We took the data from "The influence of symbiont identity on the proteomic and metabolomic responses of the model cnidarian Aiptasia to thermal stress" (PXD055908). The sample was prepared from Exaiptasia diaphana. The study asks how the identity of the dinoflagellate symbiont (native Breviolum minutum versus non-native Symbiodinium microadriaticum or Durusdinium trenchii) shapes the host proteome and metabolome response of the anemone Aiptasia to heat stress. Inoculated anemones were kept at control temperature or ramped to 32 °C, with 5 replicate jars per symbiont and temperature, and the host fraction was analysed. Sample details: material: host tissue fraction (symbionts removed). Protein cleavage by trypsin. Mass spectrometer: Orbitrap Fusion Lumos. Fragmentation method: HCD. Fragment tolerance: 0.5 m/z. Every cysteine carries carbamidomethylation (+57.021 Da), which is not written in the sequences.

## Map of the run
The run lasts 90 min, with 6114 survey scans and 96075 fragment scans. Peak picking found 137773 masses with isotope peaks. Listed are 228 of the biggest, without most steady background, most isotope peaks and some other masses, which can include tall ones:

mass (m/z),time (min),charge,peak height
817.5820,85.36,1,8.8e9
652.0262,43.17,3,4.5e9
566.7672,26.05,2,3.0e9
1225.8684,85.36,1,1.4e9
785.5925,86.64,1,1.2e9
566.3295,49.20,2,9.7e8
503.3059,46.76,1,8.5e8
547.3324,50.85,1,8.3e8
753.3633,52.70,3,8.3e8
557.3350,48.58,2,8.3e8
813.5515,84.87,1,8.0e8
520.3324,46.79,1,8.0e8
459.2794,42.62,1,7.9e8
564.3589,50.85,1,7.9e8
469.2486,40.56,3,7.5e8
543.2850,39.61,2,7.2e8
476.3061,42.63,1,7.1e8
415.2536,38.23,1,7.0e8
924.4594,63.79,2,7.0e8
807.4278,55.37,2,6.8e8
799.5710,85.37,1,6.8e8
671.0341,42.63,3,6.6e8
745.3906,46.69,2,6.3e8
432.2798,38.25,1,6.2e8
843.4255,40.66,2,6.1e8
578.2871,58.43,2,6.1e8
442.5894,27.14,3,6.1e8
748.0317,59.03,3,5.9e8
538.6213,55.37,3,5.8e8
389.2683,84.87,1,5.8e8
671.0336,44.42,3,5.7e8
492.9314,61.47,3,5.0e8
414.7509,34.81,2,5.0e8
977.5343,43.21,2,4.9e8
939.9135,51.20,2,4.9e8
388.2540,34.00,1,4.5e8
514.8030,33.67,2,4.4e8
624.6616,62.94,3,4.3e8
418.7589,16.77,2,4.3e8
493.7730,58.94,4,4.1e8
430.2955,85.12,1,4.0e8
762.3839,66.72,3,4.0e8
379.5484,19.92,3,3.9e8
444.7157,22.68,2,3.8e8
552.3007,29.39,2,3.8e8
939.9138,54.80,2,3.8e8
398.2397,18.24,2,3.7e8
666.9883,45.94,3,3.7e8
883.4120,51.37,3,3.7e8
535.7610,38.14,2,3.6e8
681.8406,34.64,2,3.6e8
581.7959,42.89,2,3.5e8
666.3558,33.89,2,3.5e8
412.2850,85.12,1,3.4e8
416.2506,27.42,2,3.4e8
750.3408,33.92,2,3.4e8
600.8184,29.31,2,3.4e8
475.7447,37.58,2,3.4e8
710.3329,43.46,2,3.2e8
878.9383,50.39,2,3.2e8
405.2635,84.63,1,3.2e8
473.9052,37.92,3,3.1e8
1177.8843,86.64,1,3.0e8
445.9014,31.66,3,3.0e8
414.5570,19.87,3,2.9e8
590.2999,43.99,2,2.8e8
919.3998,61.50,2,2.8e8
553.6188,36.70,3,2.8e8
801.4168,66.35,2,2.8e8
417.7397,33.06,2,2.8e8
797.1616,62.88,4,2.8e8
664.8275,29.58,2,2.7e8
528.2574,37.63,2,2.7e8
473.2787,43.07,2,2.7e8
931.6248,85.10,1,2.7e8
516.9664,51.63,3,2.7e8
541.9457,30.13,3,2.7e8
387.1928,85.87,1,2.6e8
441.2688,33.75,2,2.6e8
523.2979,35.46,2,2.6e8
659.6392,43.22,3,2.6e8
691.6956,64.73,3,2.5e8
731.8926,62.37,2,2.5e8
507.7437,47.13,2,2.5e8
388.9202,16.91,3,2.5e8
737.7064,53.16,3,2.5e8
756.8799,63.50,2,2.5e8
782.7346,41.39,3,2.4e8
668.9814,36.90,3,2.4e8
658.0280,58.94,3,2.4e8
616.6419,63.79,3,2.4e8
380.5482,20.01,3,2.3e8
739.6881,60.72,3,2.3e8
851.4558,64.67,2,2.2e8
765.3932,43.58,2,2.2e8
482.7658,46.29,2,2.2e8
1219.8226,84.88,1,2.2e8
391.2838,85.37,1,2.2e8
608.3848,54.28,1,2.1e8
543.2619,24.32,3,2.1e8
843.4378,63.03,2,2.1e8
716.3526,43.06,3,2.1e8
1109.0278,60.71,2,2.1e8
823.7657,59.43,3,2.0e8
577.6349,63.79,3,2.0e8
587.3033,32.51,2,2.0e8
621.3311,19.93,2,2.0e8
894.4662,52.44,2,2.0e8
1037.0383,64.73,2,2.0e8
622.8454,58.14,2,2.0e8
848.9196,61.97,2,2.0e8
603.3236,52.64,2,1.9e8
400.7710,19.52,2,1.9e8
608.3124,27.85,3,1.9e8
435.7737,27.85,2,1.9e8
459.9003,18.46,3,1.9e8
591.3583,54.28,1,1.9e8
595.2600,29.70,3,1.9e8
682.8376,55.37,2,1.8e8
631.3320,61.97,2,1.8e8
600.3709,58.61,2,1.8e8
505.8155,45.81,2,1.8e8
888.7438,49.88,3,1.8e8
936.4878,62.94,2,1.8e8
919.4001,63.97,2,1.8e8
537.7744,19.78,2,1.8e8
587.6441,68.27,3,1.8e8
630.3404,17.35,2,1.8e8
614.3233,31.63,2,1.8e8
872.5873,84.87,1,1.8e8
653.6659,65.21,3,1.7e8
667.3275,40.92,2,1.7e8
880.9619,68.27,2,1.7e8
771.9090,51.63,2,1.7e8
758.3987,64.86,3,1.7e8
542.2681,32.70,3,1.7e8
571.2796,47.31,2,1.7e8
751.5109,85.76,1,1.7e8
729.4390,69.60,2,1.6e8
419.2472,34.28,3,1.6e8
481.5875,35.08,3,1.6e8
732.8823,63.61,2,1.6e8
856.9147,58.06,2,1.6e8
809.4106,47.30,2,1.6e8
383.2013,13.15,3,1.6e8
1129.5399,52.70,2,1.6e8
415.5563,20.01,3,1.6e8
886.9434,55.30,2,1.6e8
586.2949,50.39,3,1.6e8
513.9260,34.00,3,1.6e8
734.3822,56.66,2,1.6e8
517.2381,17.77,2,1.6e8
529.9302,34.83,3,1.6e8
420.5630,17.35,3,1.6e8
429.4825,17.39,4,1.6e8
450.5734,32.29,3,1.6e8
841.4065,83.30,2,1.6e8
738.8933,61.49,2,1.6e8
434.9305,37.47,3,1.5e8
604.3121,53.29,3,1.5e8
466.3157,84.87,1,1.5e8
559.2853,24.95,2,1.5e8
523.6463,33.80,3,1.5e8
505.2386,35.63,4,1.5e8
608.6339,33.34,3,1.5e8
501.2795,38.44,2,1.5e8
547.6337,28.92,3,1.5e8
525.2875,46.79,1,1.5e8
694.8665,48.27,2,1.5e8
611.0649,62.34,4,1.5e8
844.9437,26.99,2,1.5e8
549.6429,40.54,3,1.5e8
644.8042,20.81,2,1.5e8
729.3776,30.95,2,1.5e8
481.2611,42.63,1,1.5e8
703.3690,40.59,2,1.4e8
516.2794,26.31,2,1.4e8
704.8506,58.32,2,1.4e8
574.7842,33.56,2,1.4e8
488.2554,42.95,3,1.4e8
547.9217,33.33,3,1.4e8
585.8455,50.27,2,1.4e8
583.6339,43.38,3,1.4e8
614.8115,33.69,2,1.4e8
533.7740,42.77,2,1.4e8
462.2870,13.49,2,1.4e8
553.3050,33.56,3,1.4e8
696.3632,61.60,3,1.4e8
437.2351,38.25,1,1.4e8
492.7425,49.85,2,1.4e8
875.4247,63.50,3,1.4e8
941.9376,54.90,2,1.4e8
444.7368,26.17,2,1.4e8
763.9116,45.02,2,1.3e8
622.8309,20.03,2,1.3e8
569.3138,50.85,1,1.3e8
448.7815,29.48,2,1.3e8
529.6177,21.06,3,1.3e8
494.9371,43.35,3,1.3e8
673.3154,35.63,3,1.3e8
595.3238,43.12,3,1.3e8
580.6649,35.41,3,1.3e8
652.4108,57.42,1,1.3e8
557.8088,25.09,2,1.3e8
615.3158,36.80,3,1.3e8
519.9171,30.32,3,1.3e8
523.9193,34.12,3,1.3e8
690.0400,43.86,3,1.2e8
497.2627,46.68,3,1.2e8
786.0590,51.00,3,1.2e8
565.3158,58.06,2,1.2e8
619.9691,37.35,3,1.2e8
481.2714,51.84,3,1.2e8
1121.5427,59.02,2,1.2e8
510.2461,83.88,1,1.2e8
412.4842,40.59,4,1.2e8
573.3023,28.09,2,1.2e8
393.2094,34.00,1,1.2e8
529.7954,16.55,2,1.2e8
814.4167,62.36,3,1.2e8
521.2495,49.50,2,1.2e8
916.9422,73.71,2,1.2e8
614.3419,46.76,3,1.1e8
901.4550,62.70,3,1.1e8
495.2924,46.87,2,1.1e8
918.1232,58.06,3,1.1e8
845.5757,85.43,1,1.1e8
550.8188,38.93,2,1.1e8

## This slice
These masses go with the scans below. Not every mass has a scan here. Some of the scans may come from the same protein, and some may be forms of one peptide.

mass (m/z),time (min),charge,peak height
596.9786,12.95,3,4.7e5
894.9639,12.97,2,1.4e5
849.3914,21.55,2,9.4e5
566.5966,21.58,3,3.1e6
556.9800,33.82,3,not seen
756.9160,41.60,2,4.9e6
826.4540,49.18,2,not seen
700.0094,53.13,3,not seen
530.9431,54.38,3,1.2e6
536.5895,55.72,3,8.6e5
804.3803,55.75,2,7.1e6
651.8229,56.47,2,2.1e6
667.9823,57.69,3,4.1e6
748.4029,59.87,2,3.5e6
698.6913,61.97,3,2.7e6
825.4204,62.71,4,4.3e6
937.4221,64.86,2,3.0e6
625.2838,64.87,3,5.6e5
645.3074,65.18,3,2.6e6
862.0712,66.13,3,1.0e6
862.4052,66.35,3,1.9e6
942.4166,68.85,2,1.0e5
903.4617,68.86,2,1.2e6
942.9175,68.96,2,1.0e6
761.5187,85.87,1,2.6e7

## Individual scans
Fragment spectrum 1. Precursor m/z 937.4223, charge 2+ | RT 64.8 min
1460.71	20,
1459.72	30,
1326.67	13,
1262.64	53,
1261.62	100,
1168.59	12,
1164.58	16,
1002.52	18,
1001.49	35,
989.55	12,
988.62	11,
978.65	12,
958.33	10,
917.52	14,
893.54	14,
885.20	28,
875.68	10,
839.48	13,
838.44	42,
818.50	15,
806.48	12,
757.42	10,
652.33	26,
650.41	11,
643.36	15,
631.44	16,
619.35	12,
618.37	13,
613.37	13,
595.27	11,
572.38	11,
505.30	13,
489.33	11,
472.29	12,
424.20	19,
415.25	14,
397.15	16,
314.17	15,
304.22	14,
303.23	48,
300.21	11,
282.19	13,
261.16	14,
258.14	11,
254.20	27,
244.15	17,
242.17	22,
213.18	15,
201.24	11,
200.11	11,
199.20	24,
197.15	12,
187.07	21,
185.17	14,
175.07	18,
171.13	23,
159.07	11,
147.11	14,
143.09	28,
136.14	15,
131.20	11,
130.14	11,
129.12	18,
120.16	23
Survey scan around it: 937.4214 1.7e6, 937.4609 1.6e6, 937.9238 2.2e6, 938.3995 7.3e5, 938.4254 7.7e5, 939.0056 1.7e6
Annotated peaks:
175.07,y1 +R
303.23,y2 +Q
505.30,y4 +SD
652.33,y5 +F
838.44,y6 +W
1001.49,y7 +Y
1164.58,y8 +Y
1261.62,y9 +P
631.44,y9^2
1459.72,y11 +PT
187.07,b2 +EG
300.21,b3 +I
415.25,b4 +D
613.37,b6 +PT
282.19,b3-18
397.15,b4-18
595.27,b6-18
120.16,imm. F
136.14,imm. Y
839.48,y6 13C
1002.52,y7 13C
1262.64,y9 13C
1460.71,y11 13C
Ranking:
1. EGIDPTPYYWFSDQR: 99%
Protein: Asparagine--tRNA ligase, cytoplasmic (A0A913X387)

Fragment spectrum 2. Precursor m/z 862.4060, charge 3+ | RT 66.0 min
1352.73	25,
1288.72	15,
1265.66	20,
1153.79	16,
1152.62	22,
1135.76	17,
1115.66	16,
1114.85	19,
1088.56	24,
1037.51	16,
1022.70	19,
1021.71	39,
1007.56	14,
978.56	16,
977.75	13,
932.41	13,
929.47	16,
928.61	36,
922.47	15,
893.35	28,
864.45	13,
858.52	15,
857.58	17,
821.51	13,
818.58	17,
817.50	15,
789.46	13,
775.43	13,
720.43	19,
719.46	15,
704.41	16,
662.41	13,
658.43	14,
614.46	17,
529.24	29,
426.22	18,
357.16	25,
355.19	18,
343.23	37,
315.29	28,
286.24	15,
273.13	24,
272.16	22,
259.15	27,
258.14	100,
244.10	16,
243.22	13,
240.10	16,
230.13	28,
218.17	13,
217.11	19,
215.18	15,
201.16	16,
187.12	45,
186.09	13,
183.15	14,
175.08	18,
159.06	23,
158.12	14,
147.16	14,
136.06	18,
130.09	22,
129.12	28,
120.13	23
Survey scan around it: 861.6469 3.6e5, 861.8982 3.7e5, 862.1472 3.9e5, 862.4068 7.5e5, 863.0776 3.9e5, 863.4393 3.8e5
Annotated peaks:
147.16,y1 +K
719.46,y7
1007.56,y9 +CK
1265.66,y11 +EE
857.58,y15^2
893.35,y16^2 +A
928.61,y17^2 +A
1021.71,y19^2 +SV
1114.85,y20^2 +W
258.14,b2 +AW
357.16,b3 +V
789.46,b14^2
129.12,y1-18
201.16,y2-17
614.46,y6-18
240.10,b2-18
230.13,a2
272.16,y3-17 or b4^2
120.13,imm. F
159.06,imm. W
Ranking:
1. AWVWSVAADFADEECKSETLAAK as its M+1 isotope: 99%
Protein: RanBD1 domain-containing protein (A0A913Y6C1)

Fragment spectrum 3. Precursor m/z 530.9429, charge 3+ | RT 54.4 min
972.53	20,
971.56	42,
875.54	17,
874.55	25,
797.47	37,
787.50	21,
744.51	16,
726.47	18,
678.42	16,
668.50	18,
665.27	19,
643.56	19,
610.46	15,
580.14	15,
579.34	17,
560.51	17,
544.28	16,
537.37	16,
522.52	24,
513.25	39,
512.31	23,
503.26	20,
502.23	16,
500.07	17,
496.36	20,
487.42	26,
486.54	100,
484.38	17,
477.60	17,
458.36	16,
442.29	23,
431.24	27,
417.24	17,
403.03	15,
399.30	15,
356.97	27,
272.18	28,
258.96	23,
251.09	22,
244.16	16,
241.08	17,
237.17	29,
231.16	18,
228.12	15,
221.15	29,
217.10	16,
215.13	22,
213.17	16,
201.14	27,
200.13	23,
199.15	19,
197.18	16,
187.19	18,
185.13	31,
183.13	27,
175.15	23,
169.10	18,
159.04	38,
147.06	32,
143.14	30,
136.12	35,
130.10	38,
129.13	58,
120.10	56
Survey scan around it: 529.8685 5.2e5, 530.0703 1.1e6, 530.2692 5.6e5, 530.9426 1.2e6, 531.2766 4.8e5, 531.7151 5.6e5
Annotated peaks:
147.06,y1 +K
431.24,y3 +HF
544.28,y4 +L
643.56,y5 +V
787.50,y7 +GS
874.55,y8 +S
971.56,y9 +P
486.54,y9^2
610.46,y11^2 +TF
258.96,b2 +EE
403.03,b7^2
129.13,y1-18
241.08,b2-18
231.16,a2
120.10,imm. F
875.54,y8 13C
972.53,y9 13C
Ranking:
1. EEITFPSGSVLHFK: 99%
Protein: XRRM domain-containing protein (A0A913WZ00)

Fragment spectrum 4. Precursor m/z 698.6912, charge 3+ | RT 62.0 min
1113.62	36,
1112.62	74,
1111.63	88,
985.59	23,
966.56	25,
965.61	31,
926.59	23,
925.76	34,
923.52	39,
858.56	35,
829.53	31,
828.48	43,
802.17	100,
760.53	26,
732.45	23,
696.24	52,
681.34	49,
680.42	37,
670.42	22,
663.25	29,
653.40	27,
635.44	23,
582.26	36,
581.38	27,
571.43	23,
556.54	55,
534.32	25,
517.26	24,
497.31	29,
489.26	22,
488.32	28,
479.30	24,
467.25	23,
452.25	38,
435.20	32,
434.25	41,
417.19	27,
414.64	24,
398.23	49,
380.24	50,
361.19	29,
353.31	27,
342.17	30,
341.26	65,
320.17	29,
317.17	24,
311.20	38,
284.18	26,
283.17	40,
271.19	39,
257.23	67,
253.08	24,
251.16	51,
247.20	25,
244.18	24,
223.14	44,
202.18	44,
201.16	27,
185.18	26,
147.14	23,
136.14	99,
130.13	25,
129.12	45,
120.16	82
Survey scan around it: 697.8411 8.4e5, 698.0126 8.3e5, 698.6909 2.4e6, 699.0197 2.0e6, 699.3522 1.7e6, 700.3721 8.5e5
Annotated peaks:
147.14,y1 +K
244.18,y2 +P
341.26,y3 +P
828.48,y7
185.18,b2 +SP
534.32,b5 +YAD
760.53,b7 +LL
923.52,b8 +Y
925.76,b16^2
129.12,y1-18
320.17,a3
732.45,a7
120.16,imm. F
136.14,imm. Y
Ranking:
1. SPYADLLYEVNPDFKPPK as its M+1 isotope: 90%
Protein: Asparagine--tRNA ligase, cytoplasmic (A0A913X387)

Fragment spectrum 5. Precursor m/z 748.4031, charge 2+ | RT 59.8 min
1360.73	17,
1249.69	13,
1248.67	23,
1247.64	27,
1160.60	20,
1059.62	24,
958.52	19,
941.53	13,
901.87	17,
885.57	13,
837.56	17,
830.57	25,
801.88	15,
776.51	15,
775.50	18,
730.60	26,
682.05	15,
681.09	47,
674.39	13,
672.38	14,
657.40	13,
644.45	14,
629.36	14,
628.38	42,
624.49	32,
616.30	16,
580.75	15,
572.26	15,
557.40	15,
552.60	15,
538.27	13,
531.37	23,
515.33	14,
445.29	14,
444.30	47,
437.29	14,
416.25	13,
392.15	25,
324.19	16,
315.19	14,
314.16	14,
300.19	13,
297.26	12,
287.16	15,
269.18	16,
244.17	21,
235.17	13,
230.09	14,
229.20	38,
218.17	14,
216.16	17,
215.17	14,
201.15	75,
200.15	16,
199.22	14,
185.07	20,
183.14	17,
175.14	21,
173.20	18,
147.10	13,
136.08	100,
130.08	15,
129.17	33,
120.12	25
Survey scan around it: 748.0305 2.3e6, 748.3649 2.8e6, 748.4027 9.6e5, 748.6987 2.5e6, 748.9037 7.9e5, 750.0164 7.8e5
Annotated peaks:
147.10,y1 +K
218.17,y2 +A
444.30,y4 +PE
557.40,y5 +L
644.45,y6 +S
830.57,y8 +DA
958.52,y9 +Q
1059.62,y10 +T
324.19,b3 +[-17.0265]-QIV
437.29,b4 +I
538.27,b5 +T
129.17,y1-18
200.15,y2-18
201.15,y2-17
941.53,y9-17
445.29,y4 13C
Ranking:
1. [-17.0265]-QIVITQDASLPEAK: 99%
Protein: Asparagine--tRNA ligase, cytoplasmic (A0A913X387)

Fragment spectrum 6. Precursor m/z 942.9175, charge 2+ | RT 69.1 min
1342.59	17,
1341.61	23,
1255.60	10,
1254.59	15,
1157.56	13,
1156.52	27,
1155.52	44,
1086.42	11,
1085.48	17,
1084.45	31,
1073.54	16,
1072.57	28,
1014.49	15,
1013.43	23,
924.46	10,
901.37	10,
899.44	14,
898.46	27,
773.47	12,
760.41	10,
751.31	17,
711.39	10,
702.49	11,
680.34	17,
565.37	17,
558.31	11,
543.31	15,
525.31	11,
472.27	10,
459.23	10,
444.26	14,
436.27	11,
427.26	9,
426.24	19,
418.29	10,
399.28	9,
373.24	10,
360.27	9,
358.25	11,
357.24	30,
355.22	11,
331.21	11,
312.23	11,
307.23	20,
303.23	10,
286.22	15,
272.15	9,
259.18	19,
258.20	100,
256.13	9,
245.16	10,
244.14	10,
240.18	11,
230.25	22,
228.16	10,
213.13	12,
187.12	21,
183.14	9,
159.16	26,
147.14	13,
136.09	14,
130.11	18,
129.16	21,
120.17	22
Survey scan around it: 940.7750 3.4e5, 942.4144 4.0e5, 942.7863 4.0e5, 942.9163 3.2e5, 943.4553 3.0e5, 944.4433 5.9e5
Annotated peaks:
147.14,y1 +K
307.23,y2 +C
436.27,y3 +E
565.37,y4 +E
680.34,y5 +D
751.31,y6 +A
898.46,y7 +F
1013.43,y8 +D
1084.45,y9 +A
1155.52,y10 +A
1254.59,y11 +V
1341.61,y12 +S
258.20,b2 +AW
357.24,b3 +V
543.31,b4 +W
129.16,y1-18
240.18,b2-18
525.31,b4-18
711.39,b6-18
230.25,a2
120.17,imm. F
159.16,imm. W
899.44,y7 13C
1014.49,y8 13C
1085.48,y9 13C
1156.52,y10 13C
1255.60,y11 13C
1342.59,y12 13C
Ranking:
1. AWVWSVAADFADEECK as its M+1 isotope: 99%
Protein: RanBD1 domain-containing protein (A0A913Y6C1)

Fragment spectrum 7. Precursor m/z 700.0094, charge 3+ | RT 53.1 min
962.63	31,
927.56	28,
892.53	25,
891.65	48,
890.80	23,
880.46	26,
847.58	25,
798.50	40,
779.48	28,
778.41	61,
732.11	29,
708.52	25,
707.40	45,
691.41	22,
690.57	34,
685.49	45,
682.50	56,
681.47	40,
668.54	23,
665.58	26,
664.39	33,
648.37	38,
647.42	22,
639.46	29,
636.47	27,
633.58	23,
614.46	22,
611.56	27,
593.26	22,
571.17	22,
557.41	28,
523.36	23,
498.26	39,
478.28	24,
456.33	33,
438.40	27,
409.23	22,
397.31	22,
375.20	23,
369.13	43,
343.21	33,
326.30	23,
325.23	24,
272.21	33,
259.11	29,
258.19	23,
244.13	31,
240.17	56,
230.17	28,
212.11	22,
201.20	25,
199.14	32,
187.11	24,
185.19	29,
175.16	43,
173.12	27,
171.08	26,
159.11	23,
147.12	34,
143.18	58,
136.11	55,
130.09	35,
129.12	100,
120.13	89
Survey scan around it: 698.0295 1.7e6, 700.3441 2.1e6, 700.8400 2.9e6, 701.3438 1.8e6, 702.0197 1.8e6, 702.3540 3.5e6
Annotated peaks:
175.16,y1 +R
272.21,y2 +P
409.23,y3 +H
523.36,y4 +N
636.47,y5 +I
778.41,y7 +AA
962.63,y9 +AL
847.58,y16^2
171.08,b2 +AV
143.18,a2
707.40,y6 or b7
732.11,y14^2 or b15^2
120.13,imm. F
779.48,y7 13C
Ranking:
1. AVFSCAADADQALAAINHPR: 99%
Protein: R3H domain-containing protein 2-like (A0A913XLR4)

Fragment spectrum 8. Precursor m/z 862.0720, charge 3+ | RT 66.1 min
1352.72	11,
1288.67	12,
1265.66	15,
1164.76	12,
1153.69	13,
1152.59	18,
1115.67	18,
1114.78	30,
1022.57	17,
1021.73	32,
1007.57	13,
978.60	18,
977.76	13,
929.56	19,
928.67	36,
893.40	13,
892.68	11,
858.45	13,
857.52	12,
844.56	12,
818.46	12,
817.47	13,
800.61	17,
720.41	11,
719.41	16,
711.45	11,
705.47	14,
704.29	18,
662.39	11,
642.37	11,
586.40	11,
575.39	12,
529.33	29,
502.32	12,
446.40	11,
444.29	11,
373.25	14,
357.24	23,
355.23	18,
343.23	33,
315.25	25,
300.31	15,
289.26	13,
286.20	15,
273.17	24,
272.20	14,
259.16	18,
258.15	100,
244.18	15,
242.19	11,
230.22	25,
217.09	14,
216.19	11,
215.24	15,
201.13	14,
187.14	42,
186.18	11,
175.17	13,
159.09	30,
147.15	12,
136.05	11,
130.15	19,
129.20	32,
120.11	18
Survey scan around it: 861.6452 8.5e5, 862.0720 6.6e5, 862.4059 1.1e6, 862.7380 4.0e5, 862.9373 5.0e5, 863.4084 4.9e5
Annotated peaks:
147.15,y1 +K
289.26,y3 +AA
719.41,y7
1007.57,y9 +CK
1265.66,y11 +EE
857.52,y15^2
893.40,y16^2 +A
928.67,y17^2 +A
1021.73,y19^2 +SV
1114.78,y20^2 +W
258.15,b2 +AW
357.24,b3 +V
129.20,y1-18
201.13,y2-17
711.45,b6-18
230.22,a2
272.20,y3-17 or b4^2
120.11,imm. F
159.09,imm. W
Ranking:
1. AWVWSVAADFADEECKSETLAAK: 99%
Protein: RanBD1 domain-containing protein (A0A913Y6C1)

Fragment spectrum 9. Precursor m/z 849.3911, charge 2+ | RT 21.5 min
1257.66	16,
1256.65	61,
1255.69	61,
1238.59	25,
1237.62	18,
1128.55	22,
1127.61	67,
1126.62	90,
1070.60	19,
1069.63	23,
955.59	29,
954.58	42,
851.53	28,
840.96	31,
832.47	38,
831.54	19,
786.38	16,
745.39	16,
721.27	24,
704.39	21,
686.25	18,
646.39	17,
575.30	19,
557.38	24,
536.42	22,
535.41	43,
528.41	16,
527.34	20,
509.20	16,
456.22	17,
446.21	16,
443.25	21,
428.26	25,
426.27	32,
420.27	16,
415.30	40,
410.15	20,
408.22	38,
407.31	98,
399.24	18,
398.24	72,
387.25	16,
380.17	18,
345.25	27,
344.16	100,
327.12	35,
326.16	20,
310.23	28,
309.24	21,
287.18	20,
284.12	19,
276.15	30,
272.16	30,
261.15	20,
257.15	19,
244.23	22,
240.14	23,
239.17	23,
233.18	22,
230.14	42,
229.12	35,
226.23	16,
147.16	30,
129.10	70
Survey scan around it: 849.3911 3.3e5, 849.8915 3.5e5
Annotated peaks:
147.16,y1 +K
310.23,y2 +Y
407.31,y3 +P
535.41,y4 +K
954.58,y8
1069.63,y9 +D
1126.62,y10 +G
1255.69,y11 +E
229.12,b3 +GGN
344.16,b4 +D
443.25,b5 +V
129.10,y1-18
1237.62,y11-18
1238.59,y11-17
326.16,b4-18
327.12,b4-17
426.27,b5-17
415.30,a5
646.39,y5-17 or b13^2
408.22,y3 13C
955.59,y8 13C
1070.60,y9 13C
1127.61,y10 13C
Ranking:
1. GGNDVEGDGSFQKPYK: 99%
Protein: Asparagine--tRNA ligase, cytoplasmic (A0A913X387)

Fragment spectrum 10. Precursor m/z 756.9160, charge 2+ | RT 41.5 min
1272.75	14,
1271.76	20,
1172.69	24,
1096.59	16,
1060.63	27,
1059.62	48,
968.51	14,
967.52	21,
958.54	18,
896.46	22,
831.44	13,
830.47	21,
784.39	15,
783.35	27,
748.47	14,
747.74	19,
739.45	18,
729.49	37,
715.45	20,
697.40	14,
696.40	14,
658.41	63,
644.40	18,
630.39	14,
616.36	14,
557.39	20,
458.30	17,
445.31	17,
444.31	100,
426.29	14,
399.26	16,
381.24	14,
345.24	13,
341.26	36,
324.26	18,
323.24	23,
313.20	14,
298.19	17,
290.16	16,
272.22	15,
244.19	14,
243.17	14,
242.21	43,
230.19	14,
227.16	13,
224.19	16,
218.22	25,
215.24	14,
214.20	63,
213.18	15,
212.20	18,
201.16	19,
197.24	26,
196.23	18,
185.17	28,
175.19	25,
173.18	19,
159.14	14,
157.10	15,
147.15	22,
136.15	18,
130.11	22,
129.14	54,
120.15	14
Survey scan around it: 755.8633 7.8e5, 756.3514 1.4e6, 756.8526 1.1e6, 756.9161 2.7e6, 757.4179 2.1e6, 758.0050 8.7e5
Compared with scan 5, this peptide measures about 17.03 Da heavier. Recurring here: scan 5's y1, y2, y4, y5, y6, y8, y9 and y10. Moved by the same mass: scan 5's b3 to 341.26.
Annotated peaks:
147.15,y1 +K
218.22,y2 +A
444.31,y4 +PE
557.39,y5 +L
644.40,y6 +S
715.45,y7 +A
830.47,y8 +D
958.54,y9 +Q
1059.62,y10 +T
1172.69,y11 +I
1271.76,y12 +V
242.21,b2 +QI
341.26,b3 +V
129.14,y1-18
201.16,y2-17
697.40,y7-18
224.19,b2-18
323.24,b3-18
214.20,a2
313.20,a3
426.29,y4-18 or a4
445.31,y4 13C
831.44,y8 13C
1060.63,y10 13C
1272.75,y12 13C
Ranking:
1. QIVITQDASLPEAK: 99%
Protein: Asparagine--tRNA ligase, cytoplasmic (A0A913X387)

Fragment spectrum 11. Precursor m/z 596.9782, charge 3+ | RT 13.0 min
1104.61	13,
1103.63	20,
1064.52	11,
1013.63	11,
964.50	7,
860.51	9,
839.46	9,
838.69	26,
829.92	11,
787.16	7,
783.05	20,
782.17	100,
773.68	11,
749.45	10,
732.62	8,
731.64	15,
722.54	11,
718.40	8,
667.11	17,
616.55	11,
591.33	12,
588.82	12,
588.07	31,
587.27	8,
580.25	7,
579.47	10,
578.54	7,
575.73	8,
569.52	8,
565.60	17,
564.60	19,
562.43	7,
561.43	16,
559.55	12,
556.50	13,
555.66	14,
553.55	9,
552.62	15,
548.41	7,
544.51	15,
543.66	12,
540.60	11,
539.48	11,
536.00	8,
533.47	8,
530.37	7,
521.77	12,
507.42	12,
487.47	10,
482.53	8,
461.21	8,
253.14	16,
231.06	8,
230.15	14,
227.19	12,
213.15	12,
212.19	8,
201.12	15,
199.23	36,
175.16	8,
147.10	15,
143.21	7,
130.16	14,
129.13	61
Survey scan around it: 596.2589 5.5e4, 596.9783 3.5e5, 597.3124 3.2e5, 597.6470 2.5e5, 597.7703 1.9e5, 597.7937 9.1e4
Annotated peaks:
147.10,y1 +K
749.45,y6
1103.63,y9 +PKE
552.62,y9^2
616.55,y10^2 +K
667.11,y11^2 +T
731.64,y12^2 +E
782.17,y13^2 +T
521.77,y13^3
838.69,y14^2 +L
559.55,y14^3
227.19,b2 +LL
548.41,b14^3
129.13,y1-18
199.23,a2
530.37,a5
591.33,prec-18^3
1104.61,y9 13C
Ranking:
1. LLTETKPKEEQESEK: 99%
Protein: RanBD1 domain-containing protein (A0A913Y6C1)

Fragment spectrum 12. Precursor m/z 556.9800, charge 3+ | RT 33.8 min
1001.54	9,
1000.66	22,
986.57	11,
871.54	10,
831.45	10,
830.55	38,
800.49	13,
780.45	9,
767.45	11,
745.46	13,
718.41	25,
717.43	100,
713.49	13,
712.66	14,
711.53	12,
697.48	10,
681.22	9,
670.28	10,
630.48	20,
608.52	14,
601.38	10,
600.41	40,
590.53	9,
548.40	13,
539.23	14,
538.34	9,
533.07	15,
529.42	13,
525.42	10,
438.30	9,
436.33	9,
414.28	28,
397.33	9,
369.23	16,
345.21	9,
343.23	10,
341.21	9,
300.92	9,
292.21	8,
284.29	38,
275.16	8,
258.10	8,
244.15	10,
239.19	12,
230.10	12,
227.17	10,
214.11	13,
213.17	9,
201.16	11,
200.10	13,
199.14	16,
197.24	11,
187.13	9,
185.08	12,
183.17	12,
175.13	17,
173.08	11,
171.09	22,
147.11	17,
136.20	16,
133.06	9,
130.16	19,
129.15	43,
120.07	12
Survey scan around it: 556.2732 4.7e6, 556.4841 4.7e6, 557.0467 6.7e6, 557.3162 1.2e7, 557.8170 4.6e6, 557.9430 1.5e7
Against scan 10, the neutral mass is about 156.10 Da heavier. Recurring here: that scan's b3. Moved by the same mass: scan 10's y4 to 600.41 (y5 here), y6 to 800.49 (y7 here), y7 to 871.54 (y8 here), y8 to 986.57 (y9 here).
Annotated peaks:
175.13,y1 +R
600.41,y5
300.92,y5^2
800.49,y7 +SL
871.54,y8 +A
986.57,y9 +D
608.52,y11^2 +TQ
341.21,b3 +QIV
538.34,b5-17
214.11,a2
436.33,y8^2 or b4-18
601.38,y5 13C
Ranking:
1. QIVITQDASLPEAKR: 99%
Protein: Asparagine--tRNA ligase, cytoplasmic (A0A913X387)

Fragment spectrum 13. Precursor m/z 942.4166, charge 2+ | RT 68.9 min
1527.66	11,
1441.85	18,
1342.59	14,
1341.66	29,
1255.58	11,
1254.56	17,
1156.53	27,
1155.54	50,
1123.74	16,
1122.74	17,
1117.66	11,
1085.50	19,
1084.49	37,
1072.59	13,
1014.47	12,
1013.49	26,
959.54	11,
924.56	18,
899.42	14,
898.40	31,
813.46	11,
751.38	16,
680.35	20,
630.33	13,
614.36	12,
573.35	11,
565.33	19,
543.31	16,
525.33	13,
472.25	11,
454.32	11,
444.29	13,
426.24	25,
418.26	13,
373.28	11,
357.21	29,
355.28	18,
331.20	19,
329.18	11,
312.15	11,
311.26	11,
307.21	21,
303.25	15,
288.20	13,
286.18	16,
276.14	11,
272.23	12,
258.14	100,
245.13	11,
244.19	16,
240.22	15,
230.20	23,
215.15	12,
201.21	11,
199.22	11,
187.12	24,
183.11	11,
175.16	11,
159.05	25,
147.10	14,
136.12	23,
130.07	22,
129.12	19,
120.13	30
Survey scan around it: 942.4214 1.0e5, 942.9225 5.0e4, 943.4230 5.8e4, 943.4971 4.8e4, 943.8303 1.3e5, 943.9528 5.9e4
Against scan 8, this peptide measures about 700.38 Da lighter. Shared peaks include that scan's b2, b3 and y1. Moved by the same mass: scan 8's y9 to 307.21 (y2 here), y11 to 565.33 (y4 here).
Annotated peaks:
147.10,y1 +K
307.21,y2 +C
565.33,y4 +EE
680.35,y5 +D
751.38,y6 +A
898.40,y7 +F
1013.49,y8 +D
1084.49,y9 +A
1155.54,y10 +A
1254.56,y11 +V
1341.66,y12 +S
1527.66,y13 +W
258.14,b2 +AW
357.21,b3 +V
543.31,b4 +W
630.33,b5 +S
129.12,y1-18
418.26,y3-18
240.22,b2-18
525.33,b4-18
230.20,a2
329.18,a3
120.13,imm. F
159.05,imm. W
899.42,y7 13C
1014.47,y8 13C
1085.50,y9 13C
1156.53,y10 13C
1255.58,y11 13C
1342.59,y12 13C
Ranking:
1. AWVWSVAADFADEECK: 99%
Protein: RanBD1 domain-containing protein (A0A913Y6C1)

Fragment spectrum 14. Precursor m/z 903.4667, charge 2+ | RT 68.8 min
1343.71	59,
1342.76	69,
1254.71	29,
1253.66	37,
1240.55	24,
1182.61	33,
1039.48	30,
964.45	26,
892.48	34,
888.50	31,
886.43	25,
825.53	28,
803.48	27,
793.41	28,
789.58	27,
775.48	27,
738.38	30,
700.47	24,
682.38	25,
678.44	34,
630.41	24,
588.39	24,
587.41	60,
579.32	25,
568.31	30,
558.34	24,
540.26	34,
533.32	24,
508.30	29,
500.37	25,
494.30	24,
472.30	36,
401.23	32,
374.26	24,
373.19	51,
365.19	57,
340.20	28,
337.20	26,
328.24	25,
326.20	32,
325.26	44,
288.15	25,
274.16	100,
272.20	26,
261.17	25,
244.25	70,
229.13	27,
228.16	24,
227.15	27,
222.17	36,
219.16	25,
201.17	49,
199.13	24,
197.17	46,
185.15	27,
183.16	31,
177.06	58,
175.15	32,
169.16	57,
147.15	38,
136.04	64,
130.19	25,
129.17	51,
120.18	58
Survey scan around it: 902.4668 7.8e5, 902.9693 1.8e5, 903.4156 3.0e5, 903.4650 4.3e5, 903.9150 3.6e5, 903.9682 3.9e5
Annotated peaks:
147.15,y1 +K
244.25,y2 +P
508.30,y4 +TY
579.32,y5 +A
678.44,y6 +V
825.53,y7 +F
1182.61,y10 +EDL
1253.66,y11 +A
789.58,y14^2 +PVQ
229.13,b2 +DL
129.17,y1-18
227.15,y2-17
682.38,y12-18^2
964.45,b9-17
201.17,a2
120.18,imm. F
136.04,imm. Y
1254.71,y11 13C
Ranking:
1. DLPVQAEDLFVATYPK: 99%
Protein: Sulfotransferase domain-containing protein (A0A913WPX3)

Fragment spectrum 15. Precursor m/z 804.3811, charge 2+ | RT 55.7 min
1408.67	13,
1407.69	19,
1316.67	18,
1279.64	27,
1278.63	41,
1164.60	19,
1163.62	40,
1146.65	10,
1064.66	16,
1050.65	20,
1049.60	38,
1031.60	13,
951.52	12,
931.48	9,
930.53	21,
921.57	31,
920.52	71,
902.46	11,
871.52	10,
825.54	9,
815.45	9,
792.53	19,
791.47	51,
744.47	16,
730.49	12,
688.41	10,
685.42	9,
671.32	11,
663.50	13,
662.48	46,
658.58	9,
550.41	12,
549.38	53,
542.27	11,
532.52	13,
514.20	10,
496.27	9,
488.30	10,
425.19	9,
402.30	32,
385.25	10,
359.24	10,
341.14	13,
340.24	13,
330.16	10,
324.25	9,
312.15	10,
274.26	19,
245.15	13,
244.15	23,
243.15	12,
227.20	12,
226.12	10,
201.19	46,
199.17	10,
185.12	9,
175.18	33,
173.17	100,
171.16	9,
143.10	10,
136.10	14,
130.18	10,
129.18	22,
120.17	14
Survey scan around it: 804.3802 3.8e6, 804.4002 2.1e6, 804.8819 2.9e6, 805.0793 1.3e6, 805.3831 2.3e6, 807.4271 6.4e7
Annotated peaks:
175.18,y1 +R
274.26,y2 +V
402.30,y3 +Q
549.38,y4 +F
662.48,y5 +L
791.47,y6 +E
920.52,y7 +E
1049.60,y8 +E
1163.62,y9 +N
1278.63,y10 +D
1407.69,y11 +E
201.19,b2 +SL
330.16,b3 +E
688.41,b6 +DNE
385.25,y3-17
1031.60,y8-18
312.15,b3-18
542.27,b5-17
671.32,b6-17
1316.67,b11-18
173.17,a2
120.17,imm. F
550.41,y4 13C
663.50,y5 13C
792.53,y6 13C
921.57,y7 13C
1050.65,y8 13C
1164.60,y9 13C
1279.64,y10 13C
1408.67,y11 13C
Ranking:
1. SLEDNEEELFQVR: 99%
Protein: RanBD1 domain-containing protein (A0A913Y6C1)

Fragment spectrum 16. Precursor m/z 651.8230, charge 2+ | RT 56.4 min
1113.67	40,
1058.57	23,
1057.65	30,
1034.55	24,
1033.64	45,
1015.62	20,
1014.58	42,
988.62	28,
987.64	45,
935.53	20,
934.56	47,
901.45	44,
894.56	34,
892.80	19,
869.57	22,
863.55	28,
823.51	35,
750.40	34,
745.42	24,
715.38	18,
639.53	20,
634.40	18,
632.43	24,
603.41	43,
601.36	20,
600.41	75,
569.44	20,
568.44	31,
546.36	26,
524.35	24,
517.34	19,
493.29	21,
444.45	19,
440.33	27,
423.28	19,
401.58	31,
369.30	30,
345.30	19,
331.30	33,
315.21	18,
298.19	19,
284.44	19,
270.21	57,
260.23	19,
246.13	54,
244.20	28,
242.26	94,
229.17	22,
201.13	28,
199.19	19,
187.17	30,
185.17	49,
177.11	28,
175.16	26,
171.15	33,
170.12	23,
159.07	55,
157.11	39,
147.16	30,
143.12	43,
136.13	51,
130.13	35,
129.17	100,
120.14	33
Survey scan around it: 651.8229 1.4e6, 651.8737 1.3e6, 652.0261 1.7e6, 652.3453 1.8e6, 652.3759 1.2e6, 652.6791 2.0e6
Annotated peaks:
147.16,y1 +K
260.23,y2 +L
423.28,y3 +Y
524.35,y4 +T
823.51,y7 +DAI
894.56,y8 +A
1057.65,y9 +Y
246.13,b2 +MN
129.17,y1-18
242.26,y2-18
229.17,b2-17
863.55,b8-17
136.13,imm. Y
1058.57,y9 13C
Ranking:
1. MNYADAITYLK: 90%
Protein: Asparagine--tRNA ligase, cytoplasmic (A0A913X387)

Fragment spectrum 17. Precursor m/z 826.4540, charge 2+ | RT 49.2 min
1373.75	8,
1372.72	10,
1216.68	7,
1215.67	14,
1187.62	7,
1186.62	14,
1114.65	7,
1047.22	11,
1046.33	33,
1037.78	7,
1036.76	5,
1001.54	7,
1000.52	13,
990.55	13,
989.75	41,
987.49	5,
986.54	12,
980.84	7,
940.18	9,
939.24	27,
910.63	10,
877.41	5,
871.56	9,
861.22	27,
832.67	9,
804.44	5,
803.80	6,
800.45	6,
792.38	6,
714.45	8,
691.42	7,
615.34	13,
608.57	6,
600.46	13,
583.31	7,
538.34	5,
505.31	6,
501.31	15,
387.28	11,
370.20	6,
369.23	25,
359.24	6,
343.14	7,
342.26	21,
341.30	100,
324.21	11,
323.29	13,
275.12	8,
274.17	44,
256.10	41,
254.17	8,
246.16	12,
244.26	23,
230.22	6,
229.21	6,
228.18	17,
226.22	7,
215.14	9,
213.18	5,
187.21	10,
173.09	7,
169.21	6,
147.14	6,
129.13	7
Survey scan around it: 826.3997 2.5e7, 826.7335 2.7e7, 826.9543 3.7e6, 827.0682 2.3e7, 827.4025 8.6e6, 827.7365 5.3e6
Compared with scan 12, the neutral mass is about 17.02 Da lighter. Shared peaks include scan 12's y5, y7, y8, y9 and y11^2. Shifted by that mass: scan 12's b3 to 324.21.
Annotated peaks:
600.46,y5
800.45,y7 +SL
871.56,y8 +A
986.54,y9 +D
1114.65,y10 +Q
1215.67,y11 +T
608.57,y11^2
714.45,y13^2 +VI
324.21,b3 +[-17.0265]-QIV
538.34,b5 +IT
583.31,y5-17
987.49,y9 13C
1216.68,y11 13C
Ranking:
1. [-17.0265]-QIVITQDASLPEAKR: 90%
Protein: Asparagine--tRNA ligase, cytoplasmic (A0A913X387)

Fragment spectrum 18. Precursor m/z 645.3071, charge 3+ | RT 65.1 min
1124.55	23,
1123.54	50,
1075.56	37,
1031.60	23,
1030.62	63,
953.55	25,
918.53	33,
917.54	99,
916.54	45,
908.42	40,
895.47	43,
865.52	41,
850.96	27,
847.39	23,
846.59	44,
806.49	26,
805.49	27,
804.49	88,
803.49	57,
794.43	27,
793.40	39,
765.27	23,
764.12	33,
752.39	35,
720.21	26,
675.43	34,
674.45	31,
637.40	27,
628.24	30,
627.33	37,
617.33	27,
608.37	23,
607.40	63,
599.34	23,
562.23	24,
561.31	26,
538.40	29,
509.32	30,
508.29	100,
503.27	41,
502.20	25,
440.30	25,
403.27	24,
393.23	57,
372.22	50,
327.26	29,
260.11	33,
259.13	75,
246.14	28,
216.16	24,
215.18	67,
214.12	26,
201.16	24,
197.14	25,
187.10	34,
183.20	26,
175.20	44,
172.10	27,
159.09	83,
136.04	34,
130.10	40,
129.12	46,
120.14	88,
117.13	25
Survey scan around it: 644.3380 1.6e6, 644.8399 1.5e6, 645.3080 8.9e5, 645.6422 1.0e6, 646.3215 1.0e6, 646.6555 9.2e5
Annotated peaks:
175.20,y1 +R
246.14,y2 +A
393.23,y3 +F
197.14,y3^2
508.29,y4 +D
607.40,y5 +V
793.40,y6 +W
908.42,y7 +D
846.59,y14^2
372.22,b3-18
637.40,b6-18
215.18,a2
120.14,imm. F
159.09,imm. W
509.32,y4 13C
608.37,y5 13C
Ranking:
1. ELFGAHEEIDWVDFAR: 99%
Protein: XRRM domain-containing protein (A0A913WZ00)

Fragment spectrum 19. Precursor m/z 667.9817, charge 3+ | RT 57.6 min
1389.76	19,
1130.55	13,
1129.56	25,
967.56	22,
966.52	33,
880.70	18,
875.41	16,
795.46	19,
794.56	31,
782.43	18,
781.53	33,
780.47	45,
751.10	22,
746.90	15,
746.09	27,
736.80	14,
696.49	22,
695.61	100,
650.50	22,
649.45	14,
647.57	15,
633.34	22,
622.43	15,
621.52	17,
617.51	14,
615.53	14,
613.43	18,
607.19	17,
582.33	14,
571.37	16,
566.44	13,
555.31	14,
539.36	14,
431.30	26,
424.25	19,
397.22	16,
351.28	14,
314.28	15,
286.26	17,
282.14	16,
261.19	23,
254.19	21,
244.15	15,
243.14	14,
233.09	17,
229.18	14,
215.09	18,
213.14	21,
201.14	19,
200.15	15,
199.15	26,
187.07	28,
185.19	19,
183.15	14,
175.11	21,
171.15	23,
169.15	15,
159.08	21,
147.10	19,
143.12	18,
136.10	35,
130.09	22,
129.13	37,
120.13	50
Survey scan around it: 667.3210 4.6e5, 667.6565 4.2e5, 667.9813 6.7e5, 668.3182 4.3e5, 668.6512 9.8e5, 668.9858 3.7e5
Relative to scan 1, this peptide measures about 128.09 Da heavier. Shared peaks include that scan's b2 and b6. Moved by the same mass: scan 1's y2 to 431.30 (y3 here), y4 to 633.34 (y5 here), y5 to 780.47 (y6 here), y6 to 966.52 (y7 here), y7 to 1129.56 (y8 here).
Annotated peaks:
147.10,y1 +K
431.30,y3 +QR
633.34,y5 +SD
780.47,y6 +F
966.52,y7 +W
1129.56,y8 +Y
1389.76,y10 +PY
695.61,y10^2
746.09,y11^2 +T
794.56,y12^2 +P
187.07,b2 +EG
613.43,b6
129.13,y1-18
286.26,y2-17
169.15,b2-18
282.14,b3-18
397.22,b4-18
120.13,imm. F
136.10,imm. Y
159.08,imm. W
967.56,y7 13C
1130.55,y8 13C
Ranking:
1. EGIDPTPYYWFSDQRK: 99%
Protein: Asparagine--tRNA ligase, cytoplasmic (A0A913X387)

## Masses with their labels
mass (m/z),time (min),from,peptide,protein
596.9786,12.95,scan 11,LLTETKPKEEQESEK,RanBD1 domain-containing protein (A0A913Y6C1)
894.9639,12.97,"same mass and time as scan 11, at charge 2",LLTETKPKEEQESEK,RanBD1 domain-containing protein (A0A913Y6C1)
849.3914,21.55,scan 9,GGNDVEGDGSFQKPYK,"Asparagine--tRNA ligase, cytoplasmic (A0A913X387)"
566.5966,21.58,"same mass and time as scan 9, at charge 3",GGNDVEGDGSFQKPYK,"Asparagine--tRNA ligase, cytoplasmic (A0A913X387)"
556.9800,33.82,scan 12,QIVITQDASLPEAKR,"Asparagine--tRNA ligase, cytoplasmic (A0A913X387)"
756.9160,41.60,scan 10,QIVITQDASLPEAK,"Asparagine--tRNA ligase, cytoplasmic (A0A913X387)"
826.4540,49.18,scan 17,[-17.0265]-QIVITQDASLPEAKR,"Asparagine--tRNA ligase, cytoplasmic (A0A913X387)"
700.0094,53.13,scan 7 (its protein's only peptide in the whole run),AVFSCAADADQALAAINHPR,R3H domain-containing protein 2-like (A0A913XLR4) (rests on one peptide)
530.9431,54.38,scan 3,EEITFPSGSVLHFK,XRRM domain-containing protein (A0A913WZ00)
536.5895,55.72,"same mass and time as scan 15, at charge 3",SLEDNEEELFQVR,RanBD1 domain-containing protein (A0A913Y6C1)
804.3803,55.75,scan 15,SLEDNEEELFQVR,RanBD1 domain-containing protein (A0A913Y6C1)
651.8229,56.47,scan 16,MNYADAITYLK,"Asparagine--tRNA ligase, cytoplasmic (A0A913X387)"
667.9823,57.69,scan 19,EGIDPTPYYWFSDQRK,"Asparagine--tRNA ligase, cytoplasmic (A0A913X387)"
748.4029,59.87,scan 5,[-17.0265]-QIVITQDASLPEAK,"Asparagine--tRNA ligase, cytoplasmic (A0A913X387)"
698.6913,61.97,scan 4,SPYADLLYEVNPDFKPPK as its M+1 isotope,"Asparagine--tRNA ligase, cytoplasmic (A0A913X387)"
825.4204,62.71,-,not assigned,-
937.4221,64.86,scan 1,EGIDPTPYYWFSDQR,"Asparagine--tRNA ligase, cytoplasmic (A0A913X387)"
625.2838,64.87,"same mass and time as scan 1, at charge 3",EGIDPTPYYWFSDQR,"Asparagine--tRNA ligase, cytoplasmic (A0A913X387)"
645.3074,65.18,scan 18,ELFGAHEEIDWVDFAR,XRRM domain-containing protein (A0A913WZ00)
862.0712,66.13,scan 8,AWVWSVAADFADEECKSETLAAK,RanBD1 domain-containing protein (A0A913Y6C1)
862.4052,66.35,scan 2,AWVWSVAADFADEECKSETLAAK as its M+1 isotope,RanBD1 domain-containing protein (A0A913Y6C1)
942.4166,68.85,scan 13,AWVWSVAADFADEECK,RanBD1 domain-containing protein (A0A913Y6C1)
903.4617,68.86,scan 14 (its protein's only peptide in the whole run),DLPVQAEDLFVATYPK,Sulfotransferase domain-containing protein (A0A913WPX3) (rests on one peptide)
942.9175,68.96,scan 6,AWVWSVAADFADEECK as its M+1 isotope,RanBD1 domain-containing protein (A0A913Y6C1)
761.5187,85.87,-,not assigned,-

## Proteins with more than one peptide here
- Scans 1, 4, 5, 9, 10, 12, 16, 17 and 19: 7 peptides of Asparagine--tRNA ligase, cytoplasmic (A0A913X387). These scans cover residues 70-85, 159-173, 427-444, 450-460 and 551-566 of its 607 residues.
- Scans 2, 6, 8, 11, 13 and 15: 4 peptides of RanBD1 domain-containing protein (A0A913Y6C1). These scans cover residues 30-42, 109-131 and 151-165 of its 223 residues.
- Scans 3 and 18: 2 peptides of XRRM domain-containing protein (A0A913WZ00). These scans cover residues 1-14 and 27-42 of its 87 residues.